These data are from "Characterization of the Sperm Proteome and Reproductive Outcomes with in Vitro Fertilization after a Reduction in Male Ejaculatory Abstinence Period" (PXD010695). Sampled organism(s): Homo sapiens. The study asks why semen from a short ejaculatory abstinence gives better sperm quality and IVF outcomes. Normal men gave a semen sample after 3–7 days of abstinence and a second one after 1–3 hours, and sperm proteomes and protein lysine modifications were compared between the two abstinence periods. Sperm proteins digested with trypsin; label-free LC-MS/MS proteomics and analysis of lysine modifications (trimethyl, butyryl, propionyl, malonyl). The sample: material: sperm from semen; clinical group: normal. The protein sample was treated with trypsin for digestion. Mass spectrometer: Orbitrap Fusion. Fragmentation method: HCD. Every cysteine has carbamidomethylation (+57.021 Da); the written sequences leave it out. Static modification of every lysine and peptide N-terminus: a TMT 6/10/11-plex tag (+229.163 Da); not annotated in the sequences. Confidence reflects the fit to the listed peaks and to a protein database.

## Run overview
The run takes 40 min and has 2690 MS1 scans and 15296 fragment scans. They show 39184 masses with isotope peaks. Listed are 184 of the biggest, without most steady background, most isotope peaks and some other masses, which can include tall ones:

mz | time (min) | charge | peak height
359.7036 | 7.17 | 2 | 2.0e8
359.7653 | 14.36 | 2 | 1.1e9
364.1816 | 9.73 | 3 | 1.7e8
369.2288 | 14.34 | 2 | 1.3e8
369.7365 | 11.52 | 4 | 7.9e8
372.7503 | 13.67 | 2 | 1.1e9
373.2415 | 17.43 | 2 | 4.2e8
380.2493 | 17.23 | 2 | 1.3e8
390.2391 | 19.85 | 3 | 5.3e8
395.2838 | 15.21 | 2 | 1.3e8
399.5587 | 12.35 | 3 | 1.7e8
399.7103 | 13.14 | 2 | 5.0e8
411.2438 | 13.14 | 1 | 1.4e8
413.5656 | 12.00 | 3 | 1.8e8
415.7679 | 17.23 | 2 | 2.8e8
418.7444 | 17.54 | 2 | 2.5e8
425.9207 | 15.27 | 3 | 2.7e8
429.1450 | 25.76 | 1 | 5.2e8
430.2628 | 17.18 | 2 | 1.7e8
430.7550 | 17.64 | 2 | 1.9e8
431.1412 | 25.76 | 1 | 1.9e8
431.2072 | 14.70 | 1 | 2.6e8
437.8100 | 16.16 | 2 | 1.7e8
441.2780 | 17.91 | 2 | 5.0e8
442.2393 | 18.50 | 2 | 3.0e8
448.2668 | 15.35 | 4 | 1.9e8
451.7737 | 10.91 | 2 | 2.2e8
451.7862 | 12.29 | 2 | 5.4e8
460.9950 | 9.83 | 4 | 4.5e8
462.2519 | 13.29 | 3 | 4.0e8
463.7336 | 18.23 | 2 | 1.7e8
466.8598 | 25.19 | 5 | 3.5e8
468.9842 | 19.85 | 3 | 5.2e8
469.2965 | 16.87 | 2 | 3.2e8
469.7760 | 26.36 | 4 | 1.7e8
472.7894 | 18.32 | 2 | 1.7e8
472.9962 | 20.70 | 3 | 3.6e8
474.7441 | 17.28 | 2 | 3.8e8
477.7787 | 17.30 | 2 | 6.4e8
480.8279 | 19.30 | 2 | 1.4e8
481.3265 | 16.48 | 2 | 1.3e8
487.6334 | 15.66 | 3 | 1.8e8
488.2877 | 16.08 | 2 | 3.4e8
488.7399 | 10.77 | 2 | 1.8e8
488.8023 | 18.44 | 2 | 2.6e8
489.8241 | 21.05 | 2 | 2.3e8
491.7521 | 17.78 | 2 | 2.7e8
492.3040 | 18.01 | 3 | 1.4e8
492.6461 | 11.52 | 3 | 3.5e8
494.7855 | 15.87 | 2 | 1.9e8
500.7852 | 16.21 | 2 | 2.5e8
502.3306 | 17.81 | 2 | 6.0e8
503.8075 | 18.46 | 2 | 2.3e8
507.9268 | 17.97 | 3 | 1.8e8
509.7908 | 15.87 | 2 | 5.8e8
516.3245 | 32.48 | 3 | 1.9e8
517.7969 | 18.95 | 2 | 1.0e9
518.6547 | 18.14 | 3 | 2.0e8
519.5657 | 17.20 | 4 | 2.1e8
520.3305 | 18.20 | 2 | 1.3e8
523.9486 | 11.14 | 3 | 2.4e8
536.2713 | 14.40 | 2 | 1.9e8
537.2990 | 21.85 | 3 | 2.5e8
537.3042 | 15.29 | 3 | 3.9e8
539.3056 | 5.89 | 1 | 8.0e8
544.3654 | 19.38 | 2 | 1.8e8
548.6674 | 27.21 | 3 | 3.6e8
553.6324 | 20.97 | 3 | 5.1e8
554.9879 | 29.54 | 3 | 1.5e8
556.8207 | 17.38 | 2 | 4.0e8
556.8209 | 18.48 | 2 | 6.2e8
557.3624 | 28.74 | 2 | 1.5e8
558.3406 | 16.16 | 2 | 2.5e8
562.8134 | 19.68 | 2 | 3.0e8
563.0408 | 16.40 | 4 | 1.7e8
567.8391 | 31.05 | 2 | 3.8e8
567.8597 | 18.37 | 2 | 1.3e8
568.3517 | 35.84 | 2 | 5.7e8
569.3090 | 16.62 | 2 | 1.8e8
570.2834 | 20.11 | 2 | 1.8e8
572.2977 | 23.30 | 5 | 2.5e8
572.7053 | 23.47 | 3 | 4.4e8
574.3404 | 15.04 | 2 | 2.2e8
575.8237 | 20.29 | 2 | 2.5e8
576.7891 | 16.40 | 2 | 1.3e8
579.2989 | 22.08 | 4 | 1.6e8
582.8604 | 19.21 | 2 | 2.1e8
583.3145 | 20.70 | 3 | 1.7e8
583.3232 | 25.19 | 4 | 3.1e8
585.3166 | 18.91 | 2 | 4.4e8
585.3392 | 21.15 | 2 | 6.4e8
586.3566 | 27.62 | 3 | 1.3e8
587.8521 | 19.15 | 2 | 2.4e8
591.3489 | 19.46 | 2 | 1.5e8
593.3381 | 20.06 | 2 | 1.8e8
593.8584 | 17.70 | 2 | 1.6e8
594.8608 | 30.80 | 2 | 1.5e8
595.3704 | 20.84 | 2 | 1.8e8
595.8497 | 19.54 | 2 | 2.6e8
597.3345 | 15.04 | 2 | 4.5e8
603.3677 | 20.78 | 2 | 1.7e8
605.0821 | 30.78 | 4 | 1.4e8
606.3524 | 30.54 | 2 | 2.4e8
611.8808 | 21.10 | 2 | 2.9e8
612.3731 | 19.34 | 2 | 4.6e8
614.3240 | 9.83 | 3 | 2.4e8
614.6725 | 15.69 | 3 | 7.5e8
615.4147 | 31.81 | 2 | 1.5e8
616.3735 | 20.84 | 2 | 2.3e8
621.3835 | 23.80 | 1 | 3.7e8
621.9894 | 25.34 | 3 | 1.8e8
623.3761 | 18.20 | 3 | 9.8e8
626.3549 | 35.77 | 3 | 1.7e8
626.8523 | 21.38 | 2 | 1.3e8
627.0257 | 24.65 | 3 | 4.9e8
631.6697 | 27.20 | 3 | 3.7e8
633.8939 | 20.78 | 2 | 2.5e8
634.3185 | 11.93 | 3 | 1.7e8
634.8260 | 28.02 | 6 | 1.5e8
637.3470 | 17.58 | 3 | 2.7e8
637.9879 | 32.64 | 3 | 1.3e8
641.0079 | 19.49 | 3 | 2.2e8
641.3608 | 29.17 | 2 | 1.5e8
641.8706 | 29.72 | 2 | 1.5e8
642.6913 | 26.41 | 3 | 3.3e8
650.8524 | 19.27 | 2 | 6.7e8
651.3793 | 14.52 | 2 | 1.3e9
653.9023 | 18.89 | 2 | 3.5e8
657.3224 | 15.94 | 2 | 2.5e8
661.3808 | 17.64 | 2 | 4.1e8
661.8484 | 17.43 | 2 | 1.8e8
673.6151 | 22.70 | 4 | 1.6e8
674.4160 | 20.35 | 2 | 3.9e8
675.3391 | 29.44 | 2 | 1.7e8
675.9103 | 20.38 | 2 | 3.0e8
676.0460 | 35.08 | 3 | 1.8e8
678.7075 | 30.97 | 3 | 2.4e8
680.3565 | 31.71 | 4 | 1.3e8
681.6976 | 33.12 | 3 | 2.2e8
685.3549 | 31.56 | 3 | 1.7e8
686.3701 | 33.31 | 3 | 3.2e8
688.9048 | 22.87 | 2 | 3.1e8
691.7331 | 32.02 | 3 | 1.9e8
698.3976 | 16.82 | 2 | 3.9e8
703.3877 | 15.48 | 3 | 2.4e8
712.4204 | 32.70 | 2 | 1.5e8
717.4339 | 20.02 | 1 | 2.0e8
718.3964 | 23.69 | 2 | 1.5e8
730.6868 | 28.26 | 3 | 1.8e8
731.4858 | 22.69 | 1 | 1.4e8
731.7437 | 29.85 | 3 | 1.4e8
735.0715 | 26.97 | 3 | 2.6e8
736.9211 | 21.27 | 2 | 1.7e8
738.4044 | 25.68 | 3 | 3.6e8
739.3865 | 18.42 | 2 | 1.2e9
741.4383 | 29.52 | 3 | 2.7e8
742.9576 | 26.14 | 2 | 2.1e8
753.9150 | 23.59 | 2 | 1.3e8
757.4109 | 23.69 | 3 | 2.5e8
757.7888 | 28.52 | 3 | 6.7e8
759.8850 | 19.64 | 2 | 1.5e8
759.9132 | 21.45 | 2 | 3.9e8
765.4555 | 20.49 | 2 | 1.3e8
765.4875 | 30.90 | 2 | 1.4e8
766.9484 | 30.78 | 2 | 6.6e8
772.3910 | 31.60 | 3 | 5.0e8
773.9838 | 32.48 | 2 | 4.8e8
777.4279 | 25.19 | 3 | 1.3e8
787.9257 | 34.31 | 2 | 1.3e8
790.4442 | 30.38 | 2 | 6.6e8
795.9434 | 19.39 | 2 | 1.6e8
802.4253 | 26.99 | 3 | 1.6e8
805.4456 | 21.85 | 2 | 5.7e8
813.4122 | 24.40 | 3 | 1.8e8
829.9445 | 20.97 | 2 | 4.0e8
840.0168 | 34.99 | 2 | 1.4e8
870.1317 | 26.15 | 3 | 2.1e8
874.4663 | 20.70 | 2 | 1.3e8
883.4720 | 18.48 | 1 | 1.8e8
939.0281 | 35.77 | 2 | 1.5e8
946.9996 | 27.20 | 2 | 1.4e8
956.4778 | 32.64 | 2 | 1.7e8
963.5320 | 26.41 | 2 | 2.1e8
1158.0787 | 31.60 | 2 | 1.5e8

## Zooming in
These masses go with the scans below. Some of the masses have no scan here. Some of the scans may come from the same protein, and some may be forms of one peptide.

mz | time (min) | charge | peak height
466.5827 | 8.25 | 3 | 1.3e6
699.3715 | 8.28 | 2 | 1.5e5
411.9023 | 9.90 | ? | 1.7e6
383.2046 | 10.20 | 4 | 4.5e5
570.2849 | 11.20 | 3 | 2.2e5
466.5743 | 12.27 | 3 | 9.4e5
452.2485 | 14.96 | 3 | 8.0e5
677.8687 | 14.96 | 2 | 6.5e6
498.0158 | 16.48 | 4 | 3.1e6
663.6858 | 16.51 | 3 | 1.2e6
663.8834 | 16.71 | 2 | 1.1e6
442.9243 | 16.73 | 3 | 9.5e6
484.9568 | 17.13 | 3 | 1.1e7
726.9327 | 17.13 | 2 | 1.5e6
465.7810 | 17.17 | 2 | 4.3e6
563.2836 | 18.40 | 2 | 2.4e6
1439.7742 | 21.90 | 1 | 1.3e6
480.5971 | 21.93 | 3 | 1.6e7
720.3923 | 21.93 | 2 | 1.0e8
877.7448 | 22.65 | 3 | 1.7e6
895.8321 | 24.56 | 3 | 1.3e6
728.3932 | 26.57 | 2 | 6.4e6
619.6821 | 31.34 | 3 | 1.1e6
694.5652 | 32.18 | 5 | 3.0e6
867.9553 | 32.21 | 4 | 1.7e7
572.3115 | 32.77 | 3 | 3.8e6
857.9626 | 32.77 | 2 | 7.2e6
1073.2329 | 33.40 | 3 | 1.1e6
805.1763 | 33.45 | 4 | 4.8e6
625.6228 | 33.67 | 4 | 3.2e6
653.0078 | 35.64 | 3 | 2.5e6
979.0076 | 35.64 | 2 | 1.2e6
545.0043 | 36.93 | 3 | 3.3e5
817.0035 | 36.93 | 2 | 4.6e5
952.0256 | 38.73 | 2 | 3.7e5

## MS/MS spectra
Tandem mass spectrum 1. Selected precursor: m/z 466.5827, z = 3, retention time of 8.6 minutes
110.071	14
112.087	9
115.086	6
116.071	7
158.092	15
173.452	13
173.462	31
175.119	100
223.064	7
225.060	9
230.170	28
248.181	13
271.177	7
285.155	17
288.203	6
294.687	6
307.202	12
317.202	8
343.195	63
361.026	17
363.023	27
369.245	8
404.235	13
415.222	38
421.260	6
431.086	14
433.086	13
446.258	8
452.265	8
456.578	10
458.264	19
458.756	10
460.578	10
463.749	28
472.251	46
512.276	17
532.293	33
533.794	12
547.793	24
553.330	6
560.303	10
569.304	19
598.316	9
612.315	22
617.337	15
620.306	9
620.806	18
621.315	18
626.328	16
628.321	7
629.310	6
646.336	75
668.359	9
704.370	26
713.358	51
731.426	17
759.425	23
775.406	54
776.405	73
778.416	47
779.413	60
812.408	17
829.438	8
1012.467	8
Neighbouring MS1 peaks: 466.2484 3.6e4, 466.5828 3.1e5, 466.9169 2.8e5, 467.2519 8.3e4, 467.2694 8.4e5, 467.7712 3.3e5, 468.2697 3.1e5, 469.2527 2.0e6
Match: RPSDSGPPAER
Probability correct: 0.99
Source protein: Rhotekin (RTKN, Q9BST9)
Peak annotations:
- 112.09: imm. R-NH3
- 158.09: y1-NH3
- 175.12: y1
- 230.17: whole tag
- 285.16: y5^2
- 343.20: b4^2
- 415.22: b6^2
- 460.58: prec-H2O^3
- 463.75: b7^2
- 472.25: y4
- 512.28: b8^2
- 547.79: b9^2
- 553.33: b3-NH3
- 569.30: y5
- 612.32: b10^2
- 626.33: y6
- 668.36: b4-NH3
- 713.36: y7
- 812.41: b6-NH3
- 829.44: b6
- 1012.47: y10

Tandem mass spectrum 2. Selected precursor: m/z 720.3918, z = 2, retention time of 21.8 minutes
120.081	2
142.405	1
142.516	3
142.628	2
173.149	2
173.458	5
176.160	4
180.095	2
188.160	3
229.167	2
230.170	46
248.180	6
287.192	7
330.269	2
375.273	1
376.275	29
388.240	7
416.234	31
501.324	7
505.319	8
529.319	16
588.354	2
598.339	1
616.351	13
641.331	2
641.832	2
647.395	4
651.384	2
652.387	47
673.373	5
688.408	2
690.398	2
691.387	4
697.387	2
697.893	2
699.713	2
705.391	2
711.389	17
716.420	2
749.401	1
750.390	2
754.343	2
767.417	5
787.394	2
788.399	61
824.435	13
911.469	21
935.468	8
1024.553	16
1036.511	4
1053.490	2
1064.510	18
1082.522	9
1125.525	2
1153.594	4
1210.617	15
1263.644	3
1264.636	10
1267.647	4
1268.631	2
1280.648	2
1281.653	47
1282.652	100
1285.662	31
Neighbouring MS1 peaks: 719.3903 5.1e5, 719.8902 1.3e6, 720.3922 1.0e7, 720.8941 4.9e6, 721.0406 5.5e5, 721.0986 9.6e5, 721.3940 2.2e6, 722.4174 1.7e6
Match: GELSGDFEK
Probability correct: 0.99
Source protein: Annexin A6 (ANXA6, P08133)
Peak annotations:
- 120.08: imm. F
- 230.17: whole tag
- 287.19: b1
- 376.28: y1
- 388.24: a2
- 416.23: b2
- 501.32: a3
- 505.32: y2
- 529.32: b3
- 588.35: a4
- 598.34: b4-H2O
- 616.35: b4
- 652.39: y3
- 673.37: b5
- 711.39: prec-H2O^2
- 749.40: y4-H2O
- 750.39: y4-NH3
- 767.42: y4
- 788.40: b6
- 824.44: y5
- 911.47: y6
- 935.47: b7
- 1024.55: y7
- 1036.51: a8
- 1064.51: b8
- 1153.59: y8

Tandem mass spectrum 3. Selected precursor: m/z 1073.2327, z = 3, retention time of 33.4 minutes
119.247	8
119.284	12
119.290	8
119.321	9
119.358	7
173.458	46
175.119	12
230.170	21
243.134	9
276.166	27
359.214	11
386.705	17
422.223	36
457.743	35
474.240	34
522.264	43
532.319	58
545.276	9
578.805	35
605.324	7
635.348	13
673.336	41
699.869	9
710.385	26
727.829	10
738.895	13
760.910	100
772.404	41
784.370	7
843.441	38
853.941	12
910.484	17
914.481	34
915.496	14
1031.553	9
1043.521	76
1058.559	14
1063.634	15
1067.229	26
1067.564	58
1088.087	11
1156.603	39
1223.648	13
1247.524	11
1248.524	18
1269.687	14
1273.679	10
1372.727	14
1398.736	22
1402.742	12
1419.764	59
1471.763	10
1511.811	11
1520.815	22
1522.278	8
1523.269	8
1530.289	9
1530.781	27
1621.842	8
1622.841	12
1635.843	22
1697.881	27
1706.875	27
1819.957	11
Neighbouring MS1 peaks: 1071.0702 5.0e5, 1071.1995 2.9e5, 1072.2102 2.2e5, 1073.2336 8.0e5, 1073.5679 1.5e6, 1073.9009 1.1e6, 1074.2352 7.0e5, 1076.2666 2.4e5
Match: EDAQVAAEILEIADTPSGDKTSLETR
Probability correct: 0.99
Source protein: Annexin A6 (ANXA6, P08133)
Peak annotations:
- 175.12: y1
- 230.17: whole tag
- 243.13: int EI
- 276.17: y2
- 359.21: b1
- 474.24: b2
- 532.32: y7^2
- 545.28: b3
- 605.32: y5
- 673.34: b4
- 710.39: y11^2
- 760.91: y12^2
- 772.40: b5
- 843.44: b6
- 853.94: y14^2
- 910.48: y15^2
- 914.48: b7
- 1031.55: y17^2
- 1043.52: b8
- 1063.63: y7
- 1067.23: prec-H2O^3
- 1067.56: prec-NH3^3
- 1088.09: y18^2
- 1156.60: b9
- 1223.65: y21^2
- 1269.69: b10
- 1372.73: y24^2
- 1398.74: b11
- 1402.74: y11-NH3
- 1419.76: y11
- 1471.76: b24^2
- 1511.81: b12
- 1520.82: y12
- 1522.28: b25^2
- 1635.84: y13
- 1697.88: b14
- 1706.88: y14
- 1819.96: y15

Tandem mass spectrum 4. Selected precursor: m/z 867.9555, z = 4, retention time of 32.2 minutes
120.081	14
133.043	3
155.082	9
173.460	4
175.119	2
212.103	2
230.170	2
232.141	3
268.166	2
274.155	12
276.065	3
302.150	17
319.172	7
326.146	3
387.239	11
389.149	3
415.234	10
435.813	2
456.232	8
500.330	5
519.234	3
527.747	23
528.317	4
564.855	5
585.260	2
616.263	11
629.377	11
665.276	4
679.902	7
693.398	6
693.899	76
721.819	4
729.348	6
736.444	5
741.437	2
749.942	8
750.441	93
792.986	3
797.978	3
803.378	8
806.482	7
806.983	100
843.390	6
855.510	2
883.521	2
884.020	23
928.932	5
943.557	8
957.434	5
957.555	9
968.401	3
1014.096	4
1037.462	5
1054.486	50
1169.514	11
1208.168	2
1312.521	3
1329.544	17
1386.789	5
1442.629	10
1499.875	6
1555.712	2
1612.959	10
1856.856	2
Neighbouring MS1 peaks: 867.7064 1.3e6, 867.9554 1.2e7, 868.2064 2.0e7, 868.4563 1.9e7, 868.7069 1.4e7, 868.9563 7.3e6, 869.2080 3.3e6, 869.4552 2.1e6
Match: LKGIEEEEILPGFILCDPNNLCHSGR
Probability correct: 0.99
Source protein: Eukaryotic peptide chain release factor GTP-binding subunit ERF3A (GSPT1, P15170)
Peak annotations:
- 120.08: imm. F
- 133.04: imm. C(cam)
- 155.08: int PG
- 175.12: y1
- 212.10: int PN
- 230.17: whole tag
- 232.14: y2
- 268.17: int LPG
- 276.07: int CD
- 302.15: y3-NH3
- 319.17: y3
- 326.15: int PNN
- 389.15: int LCD
- 415.23: int LPGF
- 435.81: b4^2
- 456.23: y4
- 500.33: b5^2
- 527.75: y9^2
- 528.32: int PGFIL
- 564.86: b6^2
- 585.26: y10^2
- 616.26: y5
- 629.38: b7^2
- 665.28: y11^2
- 693.90: b8^2
- 721.82: y12^2
- 729.35: y6
- 741.44: b9-H2O^2
- 750.44: b9^2
- 797.98: b10-H2O^2
- 806.98: b10^2
- 843.39: y7
- 855.51: b11^2
- 884.02: b12^2
- 928.93: y16^2
- 957.43: y8
- 957.56: b13^2
- 1014.10: b14^2
- 1037.46: y9-NH3
- 1054.49: y9
- 1169.51: y10
- 1208.17: b17^2
- 1312.52: y11-NH3
- 1329.54: y11
- 1386.79: b8
- 1442.63: y12
- 1499.88: b9
- 1555.71: y13
- 1612.96: b10
- 1856.86: y16

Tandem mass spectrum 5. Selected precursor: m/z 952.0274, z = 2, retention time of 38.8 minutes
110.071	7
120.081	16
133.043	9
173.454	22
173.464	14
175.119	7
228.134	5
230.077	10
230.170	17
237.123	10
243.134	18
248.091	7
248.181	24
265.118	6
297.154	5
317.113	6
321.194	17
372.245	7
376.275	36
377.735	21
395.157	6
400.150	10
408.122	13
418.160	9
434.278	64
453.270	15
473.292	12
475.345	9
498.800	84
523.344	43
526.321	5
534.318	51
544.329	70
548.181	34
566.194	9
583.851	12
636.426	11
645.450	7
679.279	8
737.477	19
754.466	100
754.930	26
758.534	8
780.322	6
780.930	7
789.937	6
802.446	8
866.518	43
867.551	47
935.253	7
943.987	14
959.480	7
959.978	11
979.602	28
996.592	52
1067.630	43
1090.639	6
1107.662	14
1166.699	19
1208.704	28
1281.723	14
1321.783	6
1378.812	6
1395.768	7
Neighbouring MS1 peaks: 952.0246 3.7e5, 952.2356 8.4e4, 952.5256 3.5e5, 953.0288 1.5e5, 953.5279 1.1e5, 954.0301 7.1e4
Match: AATAPLLEAVDNLSAFA
Probability correct: 0.99
Source protein: Talin-1 (TLN1, Q9Y490)
Peak annotations:
- 120.08: imm. F
- 230.17: whole tag
- 237.12: y2
- 372.25: b2
- 453.27: int PLLE
- 473.29: b3
- 526.32: b4-H2O
- 544.33: b4
- 754.47: b6
- 867.55: b7
- 996.59: b8
- 1067.63: b9
- 1166.70: b10
- 1281.72: b11
- 1395.77: b12

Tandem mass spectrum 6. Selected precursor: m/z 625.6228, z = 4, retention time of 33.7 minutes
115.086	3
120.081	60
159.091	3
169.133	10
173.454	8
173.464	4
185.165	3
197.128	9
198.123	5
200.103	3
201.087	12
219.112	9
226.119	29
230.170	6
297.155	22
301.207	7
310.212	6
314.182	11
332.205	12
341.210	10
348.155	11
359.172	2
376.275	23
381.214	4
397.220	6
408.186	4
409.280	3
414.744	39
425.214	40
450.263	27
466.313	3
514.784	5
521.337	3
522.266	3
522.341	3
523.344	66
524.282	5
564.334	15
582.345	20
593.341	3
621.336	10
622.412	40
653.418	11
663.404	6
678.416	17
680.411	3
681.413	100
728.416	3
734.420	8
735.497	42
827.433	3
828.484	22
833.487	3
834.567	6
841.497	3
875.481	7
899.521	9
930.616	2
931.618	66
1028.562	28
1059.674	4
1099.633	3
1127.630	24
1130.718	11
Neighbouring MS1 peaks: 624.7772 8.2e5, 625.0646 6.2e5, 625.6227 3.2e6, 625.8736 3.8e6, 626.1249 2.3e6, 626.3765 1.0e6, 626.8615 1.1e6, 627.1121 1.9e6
Match: no reliable match

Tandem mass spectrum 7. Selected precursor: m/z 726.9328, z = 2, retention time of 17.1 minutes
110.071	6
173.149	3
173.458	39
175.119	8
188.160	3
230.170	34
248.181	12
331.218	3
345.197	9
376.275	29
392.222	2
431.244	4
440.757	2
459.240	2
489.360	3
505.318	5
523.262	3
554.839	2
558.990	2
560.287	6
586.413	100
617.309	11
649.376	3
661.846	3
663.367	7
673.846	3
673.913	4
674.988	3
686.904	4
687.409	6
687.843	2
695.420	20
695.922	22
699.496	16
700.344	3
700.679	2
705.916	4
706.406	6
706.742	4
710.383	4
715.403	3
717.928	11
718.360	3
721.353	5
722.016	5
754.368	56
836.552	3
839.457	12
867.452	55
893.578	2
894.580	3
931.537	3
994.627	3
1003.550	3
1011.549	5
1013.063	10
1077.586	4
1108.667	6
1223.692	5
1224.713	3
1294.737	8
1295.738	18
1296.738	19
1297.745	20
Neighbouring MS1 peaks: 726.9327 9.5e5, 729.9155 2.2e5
Match: DGGTGHIPLK
Probability correct: 0.99
Source protein: SPRY domain-containing protein 7 (SPRYD7, Q5W111)
Peak annotations:
- 110.07: imm. H
- 230.17: whole tag
- 345.20: b1
- 376.28: y1
- 431.24: a3
- 459.24: b3
- 489.36: y2
- 554.84: y9^2
- 560.29: b4
- 586.41: y3
- 617.31: b5
- 699.50: y4
- 717.93: prec-H2O^2
- 754.37: b6
- 836.55: y5
- 839.46: a7
- 867.45: b7
- 893.58: y6
- 894.58: y6 isotope
- 994.63: y7
- 1077.59: b9
- 1108.67: y9

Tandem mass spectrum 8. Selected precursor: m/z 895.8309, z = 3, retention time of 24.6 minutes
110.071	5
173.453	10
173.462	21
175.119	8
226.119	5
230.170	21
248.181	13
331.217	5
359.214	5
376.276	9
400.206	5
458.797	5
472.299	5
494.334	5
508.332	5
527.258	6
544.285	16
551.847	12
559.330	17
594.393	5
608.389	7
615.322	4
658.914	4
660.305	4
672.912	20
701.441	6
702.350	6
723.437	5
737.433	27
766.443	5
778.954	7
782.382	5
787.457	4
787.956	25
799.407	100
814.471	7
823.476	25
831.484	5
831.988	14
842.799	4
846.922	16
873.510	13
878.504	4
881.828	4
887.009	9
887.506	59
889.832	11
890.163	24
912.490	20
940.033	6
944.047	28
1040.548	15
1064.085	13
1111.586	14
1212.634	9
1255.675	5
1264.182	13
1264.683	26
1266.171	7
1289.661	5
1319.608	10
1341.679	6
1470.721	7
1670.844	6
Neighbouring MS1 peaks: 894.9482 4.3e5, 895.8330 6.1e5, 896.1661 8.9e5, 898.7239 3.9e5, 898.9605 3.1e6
Match: TLDKVSLEETAQLPSAPQGSR
Probability correct: 0.99
Source protein: Partner of Y14 and mago (PYM1, Q9BRP8)
Peak annotations:
- 175.12: y1
- 226.12: int PQ
- 230.17: whole tag
- 331.22: b1
- 400.21: y8^2
- 458.80: b4^2
- 508.33: b5^2
- 527.26: y5-NH3
- 544.29: y5
- 551.85: b6^2
- 559.33: b3
- 608.39: b7^2
- 615.32: y6
- 672.91: b8^2
- 702.35: y7
- 737.43: b9^2
- 778.95: b10-H2O^2
- 782.38: y8-NH3
- 787.96: b10^2
- 799.41: y8
- 814.47: b11-H2O^2
- 823.48: b11^2
- 878.50: b12-H2O^2
- 887.51: b12^2
- 889.83: prec-H2O^3
- 890.16: prec-NH3^3
- 912.49: y9
- 944.05: b13^2
- 1040.55: y10
- 1064.09: y18^2
- 1111.59: y11
- 1212.63: y12
- 1341.68: y13
- 1470.72: y14
- 1670.84: y16

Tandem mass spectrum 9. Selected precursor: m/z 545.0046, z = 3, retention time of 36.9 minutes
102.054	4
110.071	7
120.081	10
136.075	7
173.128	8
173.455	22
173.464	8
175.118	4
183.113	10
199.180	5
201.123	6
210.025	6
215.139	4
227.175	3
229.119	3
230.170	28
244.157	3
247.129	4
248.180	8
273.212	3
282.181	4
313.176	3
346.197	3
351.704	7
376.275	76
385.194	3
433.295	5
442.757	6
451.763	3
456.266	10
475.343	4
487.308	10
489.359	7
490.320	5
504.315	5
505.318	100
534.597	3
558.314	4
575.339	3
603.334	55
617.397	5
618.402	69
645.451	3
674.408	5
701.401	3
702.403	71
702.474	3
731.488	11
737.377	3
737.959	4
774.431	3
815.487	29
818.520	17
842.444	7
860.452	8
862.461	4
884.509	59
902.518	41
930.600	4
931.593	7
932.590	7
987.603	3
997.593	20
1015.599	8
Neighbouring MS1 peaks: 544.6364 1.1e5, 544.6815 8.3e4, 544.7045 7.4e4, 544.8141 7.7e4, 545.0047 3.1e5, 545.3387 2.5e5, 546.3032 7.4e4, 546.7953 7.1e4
Match: PEFVLSLLEK
Probability correct: 0.99
Source protein: Isoform 9 of Long-chain-fatty-acid--CoA ligase 6 (ACSL6, Q9UKU0-9)
Peak annotations:
- 102.05: imm. E
- 120.08: imm. F
- 173.13: int LS-CO
- 183.11: int LS-H2O
- 199.18: int LL-CO
- 201.12: int LS
- 227.18: int LL
- 230.17: whole tag
- 244.16: y2-H2O^2
- 376.28: y1
- 456.27: b2
- 487.31: y2-H2O
- 505.32: y2
- 575.34: a3
- 603.33: b3
- 618.40: y3
- 674.41: a4
- 702.40: b4
- 731.49: y4
- 815.49: b5
- 818.52: y5
- 884.51: b6-H2O
- 902.52: b6
- 931.59: y6
- 932.59: y6 isotope
- 987.60: a7
- 997.59: b7-H2O
- 1015.60: b7

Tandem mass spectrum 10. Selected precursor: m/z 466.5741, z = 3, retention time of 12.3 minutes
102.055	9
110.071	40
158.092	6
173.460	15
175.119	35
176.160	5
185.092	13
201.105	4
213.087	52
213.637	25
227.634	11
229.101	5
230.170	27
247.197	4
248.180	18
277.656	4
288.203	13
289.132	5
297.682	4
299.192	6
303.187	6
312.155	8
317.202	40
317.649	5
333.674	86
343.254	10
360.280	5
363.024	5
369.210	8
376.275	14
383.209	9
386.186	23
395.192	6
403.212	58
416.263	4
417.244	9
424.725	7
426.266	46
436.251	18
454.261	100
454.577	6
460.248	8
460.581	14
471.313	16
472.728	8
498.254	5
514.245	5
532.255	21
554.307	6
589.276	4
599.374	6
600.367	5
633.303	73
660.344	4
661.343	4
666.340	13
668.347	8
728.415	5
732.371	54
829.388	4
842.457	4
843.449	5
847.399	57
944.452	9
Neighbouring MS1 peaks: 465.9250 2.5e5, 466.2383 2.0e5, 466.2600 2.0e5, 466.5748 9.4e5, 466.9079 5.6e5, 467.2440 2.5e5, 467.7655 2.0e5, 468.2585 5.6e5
Match: SHPDVTEPMR
Probability correct: 0.99
Source protein: Ral GTPase-activating protein subunit alpha-2 (RALGAPA2, Q2PPJ7)
Peak annotations:
- 102.06: imm. E
- 110.07: imm. H
- 158.09: y1-NH3
- 175.12: y1
- 185.09: int PD-CO
- 201.11: int PM-CO
- 213.09: int PD
- 227.63: b2^2
- 229.10: int PM
- 230.17: whole tag
- 289.13: y2-NH3
- 312.16: int PDV
- 317.20: b1
- 333.67: b4^2
- 383.21: b5^2
- 386.19: y3-NH3
- 403.21: y3
- 424.73: b6-H2O^2
- 426.27: a2
- 436.25: b2-H2O
- 454.26: b2
- 472.73: y8^2
- 498.25: b7^2
- 514.25: y4-H2O
- 532.26: y4
- 633.30: y5
- 666.34: b4
- 732.37: y6
- 829.39: y7-H2O
- 847.40: y7
- 944.45: y8

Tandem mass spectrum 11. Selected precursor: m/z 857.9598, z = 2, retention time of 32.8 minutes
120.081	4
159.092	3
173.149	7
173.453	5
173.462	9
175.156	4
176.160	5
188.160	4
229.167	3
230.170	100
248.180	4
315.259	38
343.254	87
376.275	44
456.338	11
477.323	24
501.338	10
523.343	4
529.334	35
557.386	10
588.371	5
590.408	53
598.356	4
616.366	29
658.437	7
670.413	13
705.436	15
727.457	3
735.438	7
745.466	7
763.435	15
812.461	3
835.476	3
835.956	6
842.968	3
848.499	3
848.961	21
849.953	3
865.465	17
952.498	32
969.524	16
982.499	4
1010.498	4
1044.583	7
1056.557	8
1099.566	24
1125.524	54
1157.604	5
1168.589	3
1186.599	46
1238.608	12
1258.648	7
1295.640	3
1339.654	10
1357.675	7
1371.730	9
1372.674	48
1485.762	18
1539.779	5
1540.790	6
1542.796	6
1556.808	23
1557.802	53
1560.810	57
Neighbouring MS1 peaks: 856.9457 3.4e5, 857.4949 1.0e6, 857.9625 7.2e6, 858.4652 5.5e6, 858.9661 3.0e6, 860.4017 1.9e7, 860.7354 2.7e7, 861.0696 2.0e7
Match: LWSFSCDLTK
Probability correct: 0.90
Source protein: Dynein axonemal intermediate chain 4 (DNAI4, Q5VTH9)
Peak annotations:
- 120.08: imm. F
- 159.09: imm. W
- 230.17: whole tag
- 315.26: a1
- 343.25: b1
- 376.28: y1
- 477.32: y2
- 501.34: a2
- 529.33: b2
- 588.37: a3
- 590.41: y3
- 598.36: b3-H2O
- 616.37: b3
- 705.44: y4
- 735.44: a4
- 763.44: b4
- 848.96: prec-H2O^2
- 865.47: y5
- 952.50: y6
- 982.50: a6
- 1010.50: b6
- 1099.57: y7
- 1125.52: b7
- 1168.59: y8-H2O
- 1186.60: y8
- 1238.61: b8
- 1339.65: b9
- 1372.67: y9

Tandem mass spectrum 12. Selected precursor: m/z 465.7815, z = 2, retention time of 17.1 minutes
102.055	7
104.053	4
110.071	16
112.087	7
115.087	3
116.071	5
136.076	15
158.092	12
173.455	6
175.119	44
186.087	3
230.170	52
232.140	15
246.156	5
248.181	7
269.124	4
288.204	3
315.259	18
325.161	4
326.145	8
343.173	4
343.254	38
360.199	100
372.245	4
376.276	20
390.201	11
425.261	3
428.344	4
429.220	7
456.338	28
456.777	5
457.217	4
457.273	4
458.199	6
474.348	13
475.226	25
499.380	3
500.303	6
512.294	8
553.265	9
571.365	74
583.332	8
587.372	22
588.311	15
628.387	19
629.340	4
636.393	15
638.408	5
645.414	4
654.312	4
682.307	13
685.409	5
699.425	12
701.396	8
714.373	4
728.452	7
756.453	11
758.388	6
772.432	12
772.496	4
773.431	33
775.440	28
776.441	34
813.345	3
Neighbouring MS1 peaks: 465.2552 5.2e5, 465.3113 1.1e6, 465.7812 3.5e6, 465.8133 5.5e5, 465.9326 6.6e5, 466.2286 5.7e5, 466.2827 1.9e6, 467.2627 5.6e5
Match: LLDGGAR
Probability correct: 0.99
Source protein: Titin (TTN, Q8WZ42) (or a close relative)
Peak annotations:
- 112.09: imm. R-NH3
- 158.09: y1-NH3
- 175.12: y1
- 186.09: int GGA
- 230.17: whole tag
- 246.16: y2
- 315.26: a1
- 343.17: y4-NH3
- 343.25: b1
- 360.20: y4
- 428.34: a2
- 456.34: b2
- 456.78: prec-H2O^2
- 457.22: y5-H2O
- 457.27: prec-NH3^2
- 458.20: y5-NH3
- 475.23: y5
- 571.37: b3
- 588.31: y6
- 628.39: b4
- 685.41: b5
- 728.45: a6
- 756.45: b6
Probable second peptide in the scan: CYEMASHLR/3 at m/z 465.89, with y2 288.20, y3 425.26, y4 512.29, b2 553.27, y5 583.33, b3 682.31, y6 714.37, b4 813.35

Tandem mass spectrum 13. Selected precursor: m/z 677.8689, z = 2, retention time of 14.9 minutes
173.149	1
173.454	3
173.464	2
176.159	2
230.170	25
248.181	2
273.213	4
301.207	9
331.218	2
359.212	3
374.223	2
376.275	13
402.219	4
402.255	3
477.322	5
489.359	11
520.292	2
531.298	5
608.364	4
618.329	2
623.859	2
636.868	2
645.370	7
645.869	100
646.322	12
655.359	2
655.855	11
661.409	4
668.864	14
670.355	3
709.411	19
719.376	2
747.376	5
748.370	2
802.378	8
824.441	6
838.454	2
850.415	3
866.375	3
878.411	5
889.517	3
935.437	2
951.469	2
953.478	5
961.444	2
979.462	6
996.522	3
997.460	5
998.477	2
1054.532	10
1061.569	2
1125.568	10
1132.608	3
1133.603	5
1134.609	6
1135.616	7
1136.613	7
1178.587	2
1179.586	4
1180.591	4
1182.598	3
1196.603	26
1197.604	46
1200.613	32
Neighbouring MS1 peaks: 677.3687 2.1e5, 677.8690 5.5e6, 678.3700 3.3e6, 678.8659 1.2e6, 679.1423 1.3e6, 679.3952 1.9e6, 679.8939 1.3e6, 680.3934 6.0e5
Match: ESATTMEK
Probability correct: 0.90
Source protein: HEAT repeat-containing protein 5B (HEATR5B, Q9P2D3)
Peak annotations:
- 230.17: whole tag
- 331.22: a1
- 359.21: b1
- 376.28: y1
- 618.33: b4
- 668.86: prec-H2O^2
- 719.38: b5
- 838.45: y5
- 850.42: b6
- 951.47: a7
- 961.44: b7-H2O
- 979.46: b7
- 996.52: y7

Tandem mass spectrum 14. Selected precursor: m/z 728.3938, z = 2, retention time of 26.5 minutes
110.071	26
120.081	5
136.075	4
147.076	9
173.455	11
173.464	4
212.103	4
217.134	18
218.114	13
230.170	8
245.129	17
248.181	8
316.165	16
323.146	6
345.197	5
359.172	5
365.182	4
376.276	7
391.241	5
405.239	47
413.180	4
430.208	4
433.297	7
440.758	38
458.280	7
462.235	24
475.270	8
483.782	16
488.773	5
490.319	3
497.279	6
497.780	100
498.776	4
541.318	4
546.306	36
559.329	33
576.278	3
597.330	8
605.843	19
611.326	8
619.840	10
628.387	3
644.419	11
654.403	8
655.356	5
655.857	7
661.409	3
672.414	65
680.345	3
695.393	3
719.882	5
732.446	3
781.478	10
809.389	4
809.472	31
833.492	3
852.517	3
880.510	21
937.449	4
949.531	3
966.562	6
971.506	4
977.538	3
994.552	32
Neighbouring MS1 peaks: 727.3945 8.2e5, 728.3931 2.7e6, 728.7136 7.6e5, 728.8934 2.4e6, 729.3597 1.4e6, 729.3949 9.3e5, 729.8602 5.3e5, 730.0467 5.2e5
Match: DITIHANPFAQ
Probability correct: 0.99
Source protein: Peptidyl-prolyl cis-trans isomerase-like 3 (PPIL3, Q9H2H8)
Peak annotations:
- 110.07: imm. H
- 120.08: imm. F
- 147.08: y1
- 212.10: int NP
- 217.13: int PF-CO
- 218.11: y2
- 230.17: whole tag
- 245.13: int PF
- 316.17: int PFA
- 323.15: int HAN
- 345.20: b1
- 359.17: int NPF
- 365.18: y3
- 405.24: b5^2
- 430.21: int ANPF
- 440.76: b6^2
- 458.28: b2
- 462.24: y4
- 488.77: b7-H2O^2
- 497.78: b7^2
- 541.32: b3-H2O
- 546.31: b8^2
- 559.33: b3
- 576.28: y5
- 611.33: b9-NH3^2
- 619.84: b9^2
- 644.42: a4
- 654.40: b4-H2O
- 655.36: b10^2
- 655.86: b10^2 isotope
- 672.41: b4
- 719.88: prec-NH3^2
- 781.48: a5
- 809.47: b5
- 852.52: a6
- 880.51: b6
- 966.56: a7
- 994.55: b7

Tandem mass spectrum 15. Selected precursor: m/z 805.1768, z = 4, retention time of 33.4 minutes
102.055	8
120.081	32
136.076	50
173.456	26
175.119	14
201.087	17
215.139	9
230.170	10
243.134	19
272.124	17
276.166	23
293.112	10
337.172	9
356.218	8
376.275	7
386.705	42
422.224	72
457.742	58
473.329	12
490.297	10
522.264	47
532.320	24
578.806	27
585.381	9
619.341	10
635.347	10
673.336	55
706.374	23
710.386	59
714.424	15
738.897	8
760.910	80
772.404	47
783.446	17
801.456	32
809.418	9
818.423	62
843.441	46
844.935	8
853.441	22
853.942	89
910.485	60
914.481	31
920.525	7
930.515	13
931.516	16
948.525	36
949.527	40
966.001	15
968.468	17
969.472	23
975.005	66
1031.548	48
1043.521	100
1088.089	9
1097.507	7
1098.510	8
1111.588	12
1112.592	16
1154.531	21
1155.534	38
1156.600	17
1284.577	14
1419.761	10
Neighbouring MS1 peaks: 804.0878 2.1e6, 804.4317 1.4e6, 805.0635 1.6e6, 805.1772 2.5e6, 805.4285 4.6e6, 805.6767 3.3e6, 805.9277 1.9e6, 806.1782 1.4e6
Same neutral mass as scan 3, at another charge and at about the same time. The peaks in common include scan 3's y7^2, y11, y11^2, y12^2, y14^2, y15^2, y17^2 and y18^2.
Match: EDAQVAAEILEIADTPSGDKTSLETR
Probability correct: 0.99
Source protein: Annexin A6 (ANXA6, P08133)
Peak annotations:
- 102.06: imm. E
- 175.12: y1
- 201.09: int AE
- 215.14: int EI-CO
- 230.17: whole tag
- 243.13: int EI
- 272.12: int AAE
- 276.17: y2
- 356.22: int EIL
- 532.32: y7^2
- 673.34: b4
- 706.37: y6
- 710.39: y11^2
- 760.91: y12^2
- 772.40: b5
- 809.42: y13-H2O^2
- 818.42: y13^2
- 843.44: b6
- 844.94: y14-H2O^2
- 853.94: y14^2
- 910.49: y15^2
- 914.48: b7
- 966.00: y16-H2O^2
- 975.01: y16^2
- 1031.55: y17^2
- 1043.52: b8
- 1088.09: y18^2
- 1156.60: b9
- 1419.76: y11

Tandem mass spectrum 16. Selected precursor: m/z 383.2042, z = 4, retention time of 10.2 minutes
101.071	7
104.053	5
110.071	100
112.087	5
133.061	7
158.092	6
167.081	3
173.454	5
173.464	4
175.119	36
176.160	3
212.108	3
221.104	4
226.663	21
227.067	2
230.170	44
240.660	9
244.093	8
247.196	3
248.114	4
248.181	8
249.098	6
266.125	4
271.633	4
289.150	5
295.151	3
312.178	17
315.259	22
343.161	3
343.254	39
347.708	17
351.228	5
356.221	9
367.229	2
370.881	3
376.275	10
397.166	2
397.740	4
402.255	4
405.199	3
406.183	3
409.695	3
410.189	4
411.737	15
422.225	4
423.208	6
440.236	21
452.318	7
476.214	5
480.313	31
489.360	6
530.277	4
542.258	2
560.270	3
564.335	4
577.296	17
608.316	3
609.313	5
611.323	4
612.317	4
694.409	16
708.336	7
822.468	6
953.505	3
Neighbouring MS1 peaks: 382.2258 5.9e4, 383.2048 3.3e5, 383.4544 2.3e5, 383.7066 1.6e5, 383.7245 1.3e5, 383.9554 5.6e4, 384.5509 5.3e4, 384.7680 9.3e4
Match: IHVDQMHQHR
Probability correct: 0.99
Source protein: Intraflagellar transport protein 57 homolog (IFT57, Q9NWB7)
Peak annotations:
- 101.07: imm. Q
- 104.05: imm. M
- 110.07: imm. H
- 112.09: imm. R-NH3
- 158.09: y1-NH3
- 175.12: y1
- 212.11: y3-NH3^2
- 230.17: whole tag
- 240.66: b2^2
- 244.09: int DQ
- 266.13: int HQ
- 289.15: y4^2
- 295.15: y2-NH3
- 312.18: y2
- 315.26: a1
- 343.16: int VDQ
- 343.25: b1
- 347.71: b4^2
- 397.17: int QMH
- 410.19: y6-NH3^2
- 411.74: b5^2
- 422.23: y3-H2O
- 423.21: y3-NH3
- 440.24: y3
- 452.32: a2
- 476.21: y7^2
- 480.31: b2
- 560.27: y4-NH3
- 577.30: y4
- 694.41: b4
- 708.34: y5
- 822.47: b5
- 953.51: b6

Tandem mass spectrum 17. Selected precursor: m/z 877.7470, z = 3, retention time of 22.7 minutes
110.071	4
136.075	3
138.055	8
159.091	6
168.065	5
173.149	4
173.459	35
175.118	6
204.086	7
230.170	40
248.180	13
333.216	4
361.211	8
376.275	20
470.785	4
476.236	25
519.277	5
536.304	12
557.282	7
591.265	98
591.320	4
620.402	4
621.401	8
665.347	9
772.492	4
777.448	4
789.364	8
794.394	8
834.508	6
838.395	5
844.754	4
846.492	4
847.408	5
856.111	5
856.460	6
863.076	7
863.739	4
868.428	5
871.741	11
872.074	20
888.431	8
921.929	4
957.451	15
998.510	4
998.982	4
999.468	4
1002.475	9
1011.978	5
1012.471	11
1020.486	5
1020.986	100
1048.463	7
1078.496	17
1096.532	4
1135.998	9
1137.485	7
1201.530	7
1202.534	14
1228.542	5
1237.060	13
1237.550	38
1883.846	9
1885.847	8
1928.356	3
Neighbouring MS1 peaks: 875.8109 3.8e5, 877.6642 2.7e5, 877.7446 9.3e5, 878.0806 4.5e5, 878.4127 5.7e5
Match: MDDPTVNWSNERYEECK
Probability correct: 0.99
Source protein: Eukaryotic peptide chain release factor GTP-binding subunit ERF3A (GSPT1, P15170)
Peak annotations:
- 136.08: imm. Y
- 159.09: imm. W
- 230.17: whole tag
- 333.22: a1
- 361.21: b1
- 376.28: y1
- 476.24: b2
- 519.28: y2-NH3
- 536.30: y2
- 557.28: y6^2
- 591.27: b3
- 665.35: y3
- 789.36: b5
- 794.39: y4
- 871.74: prec-H2O^3
- 872.07: prec-NH3^3
- 888.43: b6
- 921.93: y12^2
- 957.45: y5
- 1002.48: b7
- 1011.98: y14-H2O^2
- 1012.47: y14-NH3^2
- 1020.99: y14^2
- 1048.46: b15^2
- 1078.50: y15^2
- 1096.53: y6-NH3
- 1136.00: y16^2

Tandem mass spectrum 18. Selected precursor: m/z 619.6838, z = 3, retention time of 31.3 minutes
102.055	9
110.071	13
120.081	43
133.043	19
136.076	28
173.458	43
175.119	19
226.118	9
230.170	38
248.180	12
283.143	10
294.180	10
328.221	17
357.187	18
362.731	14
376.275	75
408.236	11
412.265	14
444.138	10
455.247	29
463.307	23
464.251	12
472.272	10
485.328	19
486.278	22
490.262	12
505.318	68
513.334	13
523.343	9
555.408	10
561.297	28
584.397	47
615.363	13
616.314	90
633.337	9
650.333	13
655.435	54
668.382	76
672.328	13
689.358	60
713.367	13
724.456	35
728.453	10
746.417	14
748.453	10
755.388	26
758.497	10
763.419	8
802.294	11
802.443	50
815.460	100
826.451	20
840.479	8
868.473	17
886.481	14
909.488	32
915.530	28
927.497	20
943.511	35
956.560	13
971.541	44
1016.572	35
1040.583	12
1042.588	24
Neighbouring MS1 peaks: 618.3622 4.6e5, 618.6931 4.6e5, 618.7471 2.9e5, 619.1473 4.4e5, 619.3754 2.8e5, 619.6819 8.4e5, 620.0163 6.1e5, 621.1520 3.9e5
Match: LAAVACVGAFYEK
Probability correct: 0.99
Source protein: HEAT repeat-containing protein 5B (HEATR5B, Q9P2D3)
Peak annotations:
- 102.06: imm. E
- 120.08: imm. F
- 133.04: imm. C(cam)
- 136.08: imm. Y
- 230.17: whole tag
- 376.28: y1
- 408.24: y4^2
- 485.33: b3
- 505.32: y2
- 584.40: b4
- 655.44: b5
- 668.38: y3
- 713.37: y11-H2O^2
- 815.46: b6
- 868.47: y5-H2O
- 886.48: y5
- 943.51: y6
- 971.54: b8
- 1042.59: b9

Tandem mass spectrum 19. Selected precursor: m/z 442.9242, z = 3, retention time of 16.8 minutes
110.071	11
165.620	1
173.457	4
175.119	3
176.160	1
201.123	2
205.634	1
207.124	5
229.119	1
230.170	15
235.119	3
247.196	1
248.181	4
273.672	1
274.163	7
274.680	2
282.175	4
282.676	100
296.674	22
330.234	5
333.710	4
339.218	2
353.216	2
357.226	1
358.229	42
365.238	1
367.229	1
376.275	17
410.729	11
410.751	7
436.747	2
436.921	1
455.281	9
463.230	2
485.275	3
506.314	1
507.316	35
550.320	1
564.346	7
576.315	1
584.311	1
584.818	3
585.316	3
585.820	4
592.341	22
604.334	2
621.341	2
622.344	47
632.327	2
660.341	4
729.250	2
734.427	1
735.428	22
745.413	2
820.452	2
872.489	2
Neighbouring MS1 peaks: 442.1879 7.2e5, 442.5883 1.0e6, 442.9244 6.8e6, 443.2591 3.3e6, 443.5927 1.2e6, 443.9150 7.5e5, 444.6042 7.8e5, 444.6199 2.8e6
Match: QPHLDMK
Probability correct: 0.99
Source protein: Peptidyl-prolyl cis-trans isomerase-like 3 (PPIL3, Q9H2H8)
Peak annotations:
- 110.07: imm. H
- 201.12: int LD-CO
- 207.12: int PH-CO
- 229.12: int LD
- 230.17: whole tag
- 235.12: int PH
- 296.67: b3^2
- 330.23: a1
- 353.22: b4^2
- 358.23: b1
- 376.28: y1
- 410.73: b5^2
- 436.75: y5^2
- 436.92: prec-H2O^3
- 455.28: b2
- 463.23: int PHLD
- 485.28: y6^2
- 507.32: y2
- 564.35: a3
- 592.34: b3
- 604.33: y3-H2O
- 622.34: y3
- 735.43: y4
- 820.45: b5
- 872.49: y5

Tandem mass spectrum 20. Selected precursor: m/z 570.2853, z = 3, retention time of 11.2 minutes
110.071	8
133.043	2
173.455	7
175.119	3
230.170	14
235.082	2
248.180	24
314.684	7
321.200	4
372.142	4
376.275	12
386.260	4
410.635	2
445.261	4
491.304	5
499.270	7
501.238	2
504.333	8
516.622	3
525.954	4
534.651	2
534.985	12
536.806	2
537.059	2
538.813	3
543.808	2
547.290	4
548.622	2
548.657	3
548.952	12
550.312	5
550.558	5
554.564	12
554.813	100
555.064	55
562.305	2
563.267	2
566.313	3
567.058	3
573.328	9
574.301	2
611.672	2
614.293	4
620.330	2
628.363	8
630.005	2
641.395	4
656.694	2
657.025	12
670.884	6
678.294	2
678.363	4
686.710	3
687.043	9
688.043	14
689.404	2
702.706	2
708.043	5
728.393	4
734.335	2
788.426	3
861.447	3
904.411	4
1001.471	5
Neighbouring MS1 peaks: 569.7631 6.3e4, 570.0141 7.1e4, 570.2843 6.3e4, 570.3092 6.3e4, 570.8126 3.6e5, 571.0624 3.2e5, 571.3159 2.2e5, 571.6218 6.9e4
Match: DAASCM[Oxidation]TVHDK
Probability correct: 0.90
Source protein: Vacuolar protein sorting-associated protein 41 homolog (VPS41, P49754)
Peak annotations:
- 110.07: imm. H
- 133.04: imm. C(cam)
- 230.17: whole tag
- 314.68: y3^2
- 376.28: y1
- 491.30: y2
- 548.95: prec-CH4SO^3
- 574.30: b4
- 628.36: y3
- 734.34: b5

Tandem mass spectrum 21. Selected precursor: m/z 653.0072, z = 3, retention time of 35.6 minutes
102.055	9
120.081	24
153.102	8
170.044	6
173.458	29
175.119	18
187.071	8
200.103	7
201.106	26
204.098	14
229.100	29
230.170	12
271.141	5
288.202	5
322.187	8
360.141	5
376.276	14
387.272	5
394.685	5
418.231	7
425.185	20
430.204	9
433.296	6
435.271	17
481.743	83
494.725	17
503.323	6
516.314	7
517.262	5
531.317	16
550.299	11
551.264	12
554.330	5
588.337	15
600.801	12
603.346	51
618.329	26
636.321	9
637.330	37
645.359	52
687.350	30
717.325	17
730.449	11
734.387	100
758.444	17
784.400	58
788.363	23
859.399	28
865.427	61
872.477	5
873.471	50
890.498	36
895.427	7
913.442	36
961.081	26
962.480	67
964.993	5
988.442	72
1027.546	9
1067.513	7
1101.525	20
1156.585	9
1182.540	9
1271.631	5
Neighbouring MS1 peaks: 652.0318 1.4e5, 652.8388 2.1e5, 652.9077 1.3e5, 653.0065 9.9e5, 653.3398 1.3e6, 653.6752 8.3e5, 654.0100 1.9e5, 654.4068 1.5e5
Match: NEEDAAELVALAQAVNA
Probability correct: 0.90
Source protein: Ubiquitin-like modifier-activating enzyme 1 (UBA1, P22314)
Peak annotations:
- 102.06: imm. E
- 187.07: y2-NH3
- 204.10: y2
- 230.17: whole tag
- 717.33: b4
- 788.36: b5
- 859.40: b6
- 988.44: b7
- 1101.53: b8
- 1271.63: b10

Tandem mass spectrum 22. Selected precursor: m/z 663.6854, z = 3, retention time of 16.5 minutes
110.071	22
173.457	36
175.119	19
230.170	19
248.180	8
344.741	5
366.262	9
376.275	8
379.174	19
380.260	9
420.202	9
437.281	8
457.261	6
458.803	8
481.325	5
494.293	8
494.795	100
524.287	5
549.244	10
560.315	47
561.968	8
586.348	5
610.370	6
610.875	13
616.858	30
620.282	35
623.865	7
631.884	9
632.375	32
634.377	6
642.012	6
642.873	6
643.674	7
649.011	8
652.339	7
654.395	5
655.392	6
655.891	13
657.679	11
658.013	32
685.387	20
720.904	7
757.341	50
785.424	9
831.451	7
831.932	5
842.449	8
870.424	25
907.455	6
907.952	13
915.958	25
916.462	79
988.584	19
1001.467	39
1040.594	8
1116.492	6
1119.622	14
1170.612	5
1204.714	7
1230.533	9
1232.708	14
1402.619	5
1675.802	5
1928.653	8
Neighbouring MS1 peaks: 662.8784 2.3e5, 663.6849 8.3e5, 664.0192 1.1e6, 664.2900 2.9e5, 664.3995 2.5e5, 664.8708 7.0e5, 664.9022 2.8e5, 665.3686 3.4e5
Match: KTANDMIHAENMR
Probability correct: 0.99
Source protein: Moesin (MSN, P26038)
Peak annotations:
- 110.07: imm. H
- 175.12: y1
- 230.17: whole tag
- 344.74: b2^2
- 379.17: y6^2
- 380.26: b3^2
- 420.20: y3
- 437.28: b4^2
- 494.80: b5^2
- 549.24: y4
- 560.32: b6^2
- 616.86: b7^2
- 620.28: y5
- 657.68: prec-H2O^3
- 658.01: prec-NH3^3
- 685.39: b8^2
- 720.90: b9^2
- 757.34: y6
- 785.42: b10^2
- 842.45: b11^2
- 870.42: y7
- 988.58: b5
- 1001.47: y8
- 1116.49: y9
- 1119.62: b6
- 1204.71: a7
- 1230.53: y10
- 1232.71: b7
- 1402.62: y12

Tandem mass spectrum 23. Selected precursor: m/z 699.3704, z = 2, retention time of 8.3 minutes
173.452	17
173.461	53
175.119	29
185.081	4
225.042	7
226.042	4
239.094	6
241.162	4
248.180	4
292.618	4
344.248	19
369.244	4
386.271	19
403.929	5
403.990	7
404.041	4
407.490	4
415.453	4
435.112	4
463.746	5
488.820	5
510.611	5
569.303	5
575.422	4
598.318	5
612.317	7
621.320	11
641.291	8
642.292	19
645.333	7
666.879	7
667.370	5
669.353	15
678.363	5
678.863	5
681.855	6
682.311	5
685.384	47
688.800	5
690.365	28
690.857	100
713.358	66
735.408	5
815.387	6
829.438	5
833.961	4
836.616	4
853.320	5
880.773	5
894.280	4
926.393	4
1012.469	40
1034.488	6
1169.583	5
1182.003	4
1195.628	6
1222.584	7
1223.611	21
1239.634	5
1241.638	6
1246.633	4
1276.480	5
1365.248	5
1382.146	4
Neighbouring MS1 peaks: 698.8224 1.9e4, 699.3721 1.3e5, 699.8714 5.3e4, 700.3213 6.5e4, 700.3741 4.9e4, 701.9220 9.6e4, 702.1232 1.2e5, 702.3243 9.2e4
Same neutral mass as scan 1, at another charge and at about the same time. The peaks in common include that scan's b6, b7^2, b10^2, y1, y5, y7 and y10.
Match: RPSDSGPPAER
Probability correct: 0.90
Source protein: Rhotekin (RTKN, Q9BST9)
Peak annotations:
- 175.12: y1
- 386.27: b1
- 463.75: b7^2
- 569.30: y5
- 612.32: b10^2
- 667.37: b4-H2O
- 685.38: b4
- 690.37: prec-H2O^2
- 690.86: prec-NH3^2
- 713.36: y7
- 829.44: b6
- 1012.47: y10
- 1195.63: a10
- 1223.61: b10

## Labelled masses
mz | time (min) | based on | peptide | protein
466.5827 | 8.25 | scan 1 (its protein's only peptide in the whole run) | RPSDSGPPAER | RTKN (rests on one peptide)
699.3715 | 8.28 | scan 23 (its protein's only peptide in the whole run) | RPSDSGPPAER | RTKN (rests on one peptide)
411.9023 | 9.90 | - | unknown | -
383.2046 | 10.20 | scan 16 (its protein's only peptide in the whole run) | IHVDQMHQHR | IFT57 (rests on one peptide)
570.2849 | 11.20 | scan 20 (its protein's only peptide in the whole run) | DAASCM[Oxidation]TVHDK | VPS41 (rests on one peptide)
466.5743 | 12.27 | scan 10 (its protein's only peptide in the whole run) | SHPDVTEPMR | RALGAPA2 (rests on one peptide)
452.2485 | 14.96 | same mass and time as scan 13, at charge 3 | ESATTMEK | HEATR5B
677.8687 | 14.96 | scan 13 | ESATTMEK | HEATR5B
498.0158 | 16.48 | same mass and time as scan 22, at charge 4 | KTANDMIHAENMR | MSN
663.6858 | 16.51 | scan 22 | KTANDMIHAENMR | MSN
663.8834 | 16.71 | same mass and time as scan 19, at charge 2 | QPHLDMK | PPIL3
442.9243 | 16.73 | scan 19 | QPHLDMK | PPIL3
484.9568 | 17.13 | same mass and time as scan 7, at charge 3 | DGGTGHIPLK | SPRYD7
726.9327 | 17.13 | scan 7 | DGGTGHIPLK | SPRYD7
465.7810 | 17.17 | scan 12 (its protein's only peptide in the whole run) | LLDGGAR | TTN (or a close relative) (rests on one peptide)
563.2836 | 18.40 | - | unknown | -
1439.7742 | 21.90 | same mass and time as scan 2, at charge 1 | GELSGDFEK | ANXA6
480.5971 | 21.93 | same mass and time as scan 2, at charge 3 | GELSGDFEK | ANXA6
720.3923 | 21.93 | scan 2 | GELSGDFEK | ANXA6
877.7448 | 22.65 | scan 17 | MDDPTVNWSNERYEECK | GSPT1
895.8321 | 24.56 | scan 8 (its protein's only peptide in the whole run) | TLDKVSLEETAQLPSAPQGSR | PYM1 (rests on one peptide)
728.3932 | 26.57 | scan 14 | DITIHANPFAQ | PPIL3
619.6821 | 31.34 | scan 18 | LAAVACVGAFYEK | HEATR5B
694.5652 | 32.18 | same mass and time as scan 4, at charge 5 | LKGIEEEEILPGFILCDPNNLCHSGR | GSPT1
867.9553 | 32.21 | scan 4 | LKGIEEEEILPGFILCDPNNLCHSGR | GSPT1
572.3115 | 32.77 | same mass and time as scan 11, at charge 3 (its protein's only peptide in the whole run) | LWSFSCDLTK | DNAI4 (rests on one peptide)
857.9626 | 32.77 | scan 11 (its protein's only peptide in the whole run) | LWSFSCDLTK | DNAI4 (rests on one peptide)
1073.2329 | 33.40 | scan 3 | EDAQVAAEILEIADTPSGDKTSLETR | ANXA6
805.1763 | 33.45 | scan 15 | EDAQVAAEILEIADTPSGDKTSLETR | ANXA6
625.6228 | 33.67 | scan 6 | unknown | -
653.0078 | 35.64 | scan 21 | NEEDAAELVALAQAVNA | UBA1
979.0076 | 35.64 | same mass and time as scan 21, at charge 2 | NEEDAAELVALAQAVNA | UBA1
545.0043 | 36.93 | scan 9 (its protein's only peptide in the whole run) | PEFVLSLLEK | ACSL6 (rests on one peptide)
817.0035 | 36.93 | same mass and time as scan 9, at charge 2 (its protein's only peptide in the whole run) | PEFVLSLLEK | ACSL6 (rests on one peptide)
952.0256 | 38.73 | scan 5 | AATAPLLEAVDNLSAFA | TLN1

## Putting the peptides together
- Scans 2, 3 and 15: 2 peptides of Annexin A6 (ANXA6, P08133). These scans cover residues 232-240 and 521-546 of its 673 residues.
- Scans 4 and 17: 2 peptides of Eukaryotic peptide chain release factor GTP-binding subunit ERF3A (GSPT1, P15170). These scans cover residues 222-238 and 366-391 of its 499 residues.
- Scans 13 and 18: 2 peptides of HEAT repeat-containing protein 5B (HEATR5B, Q9P2D3). These scans cover residues 113-125 and 1412-1419 of its 2071 residues.
- Scans 14 and 19: 2 peptides of Peptidyl-prolyl cis-trans isomerase-like 3 (PPIL3, Q9H2H8). These scans cover residues 108-114 and 151-161 of its 161 residues.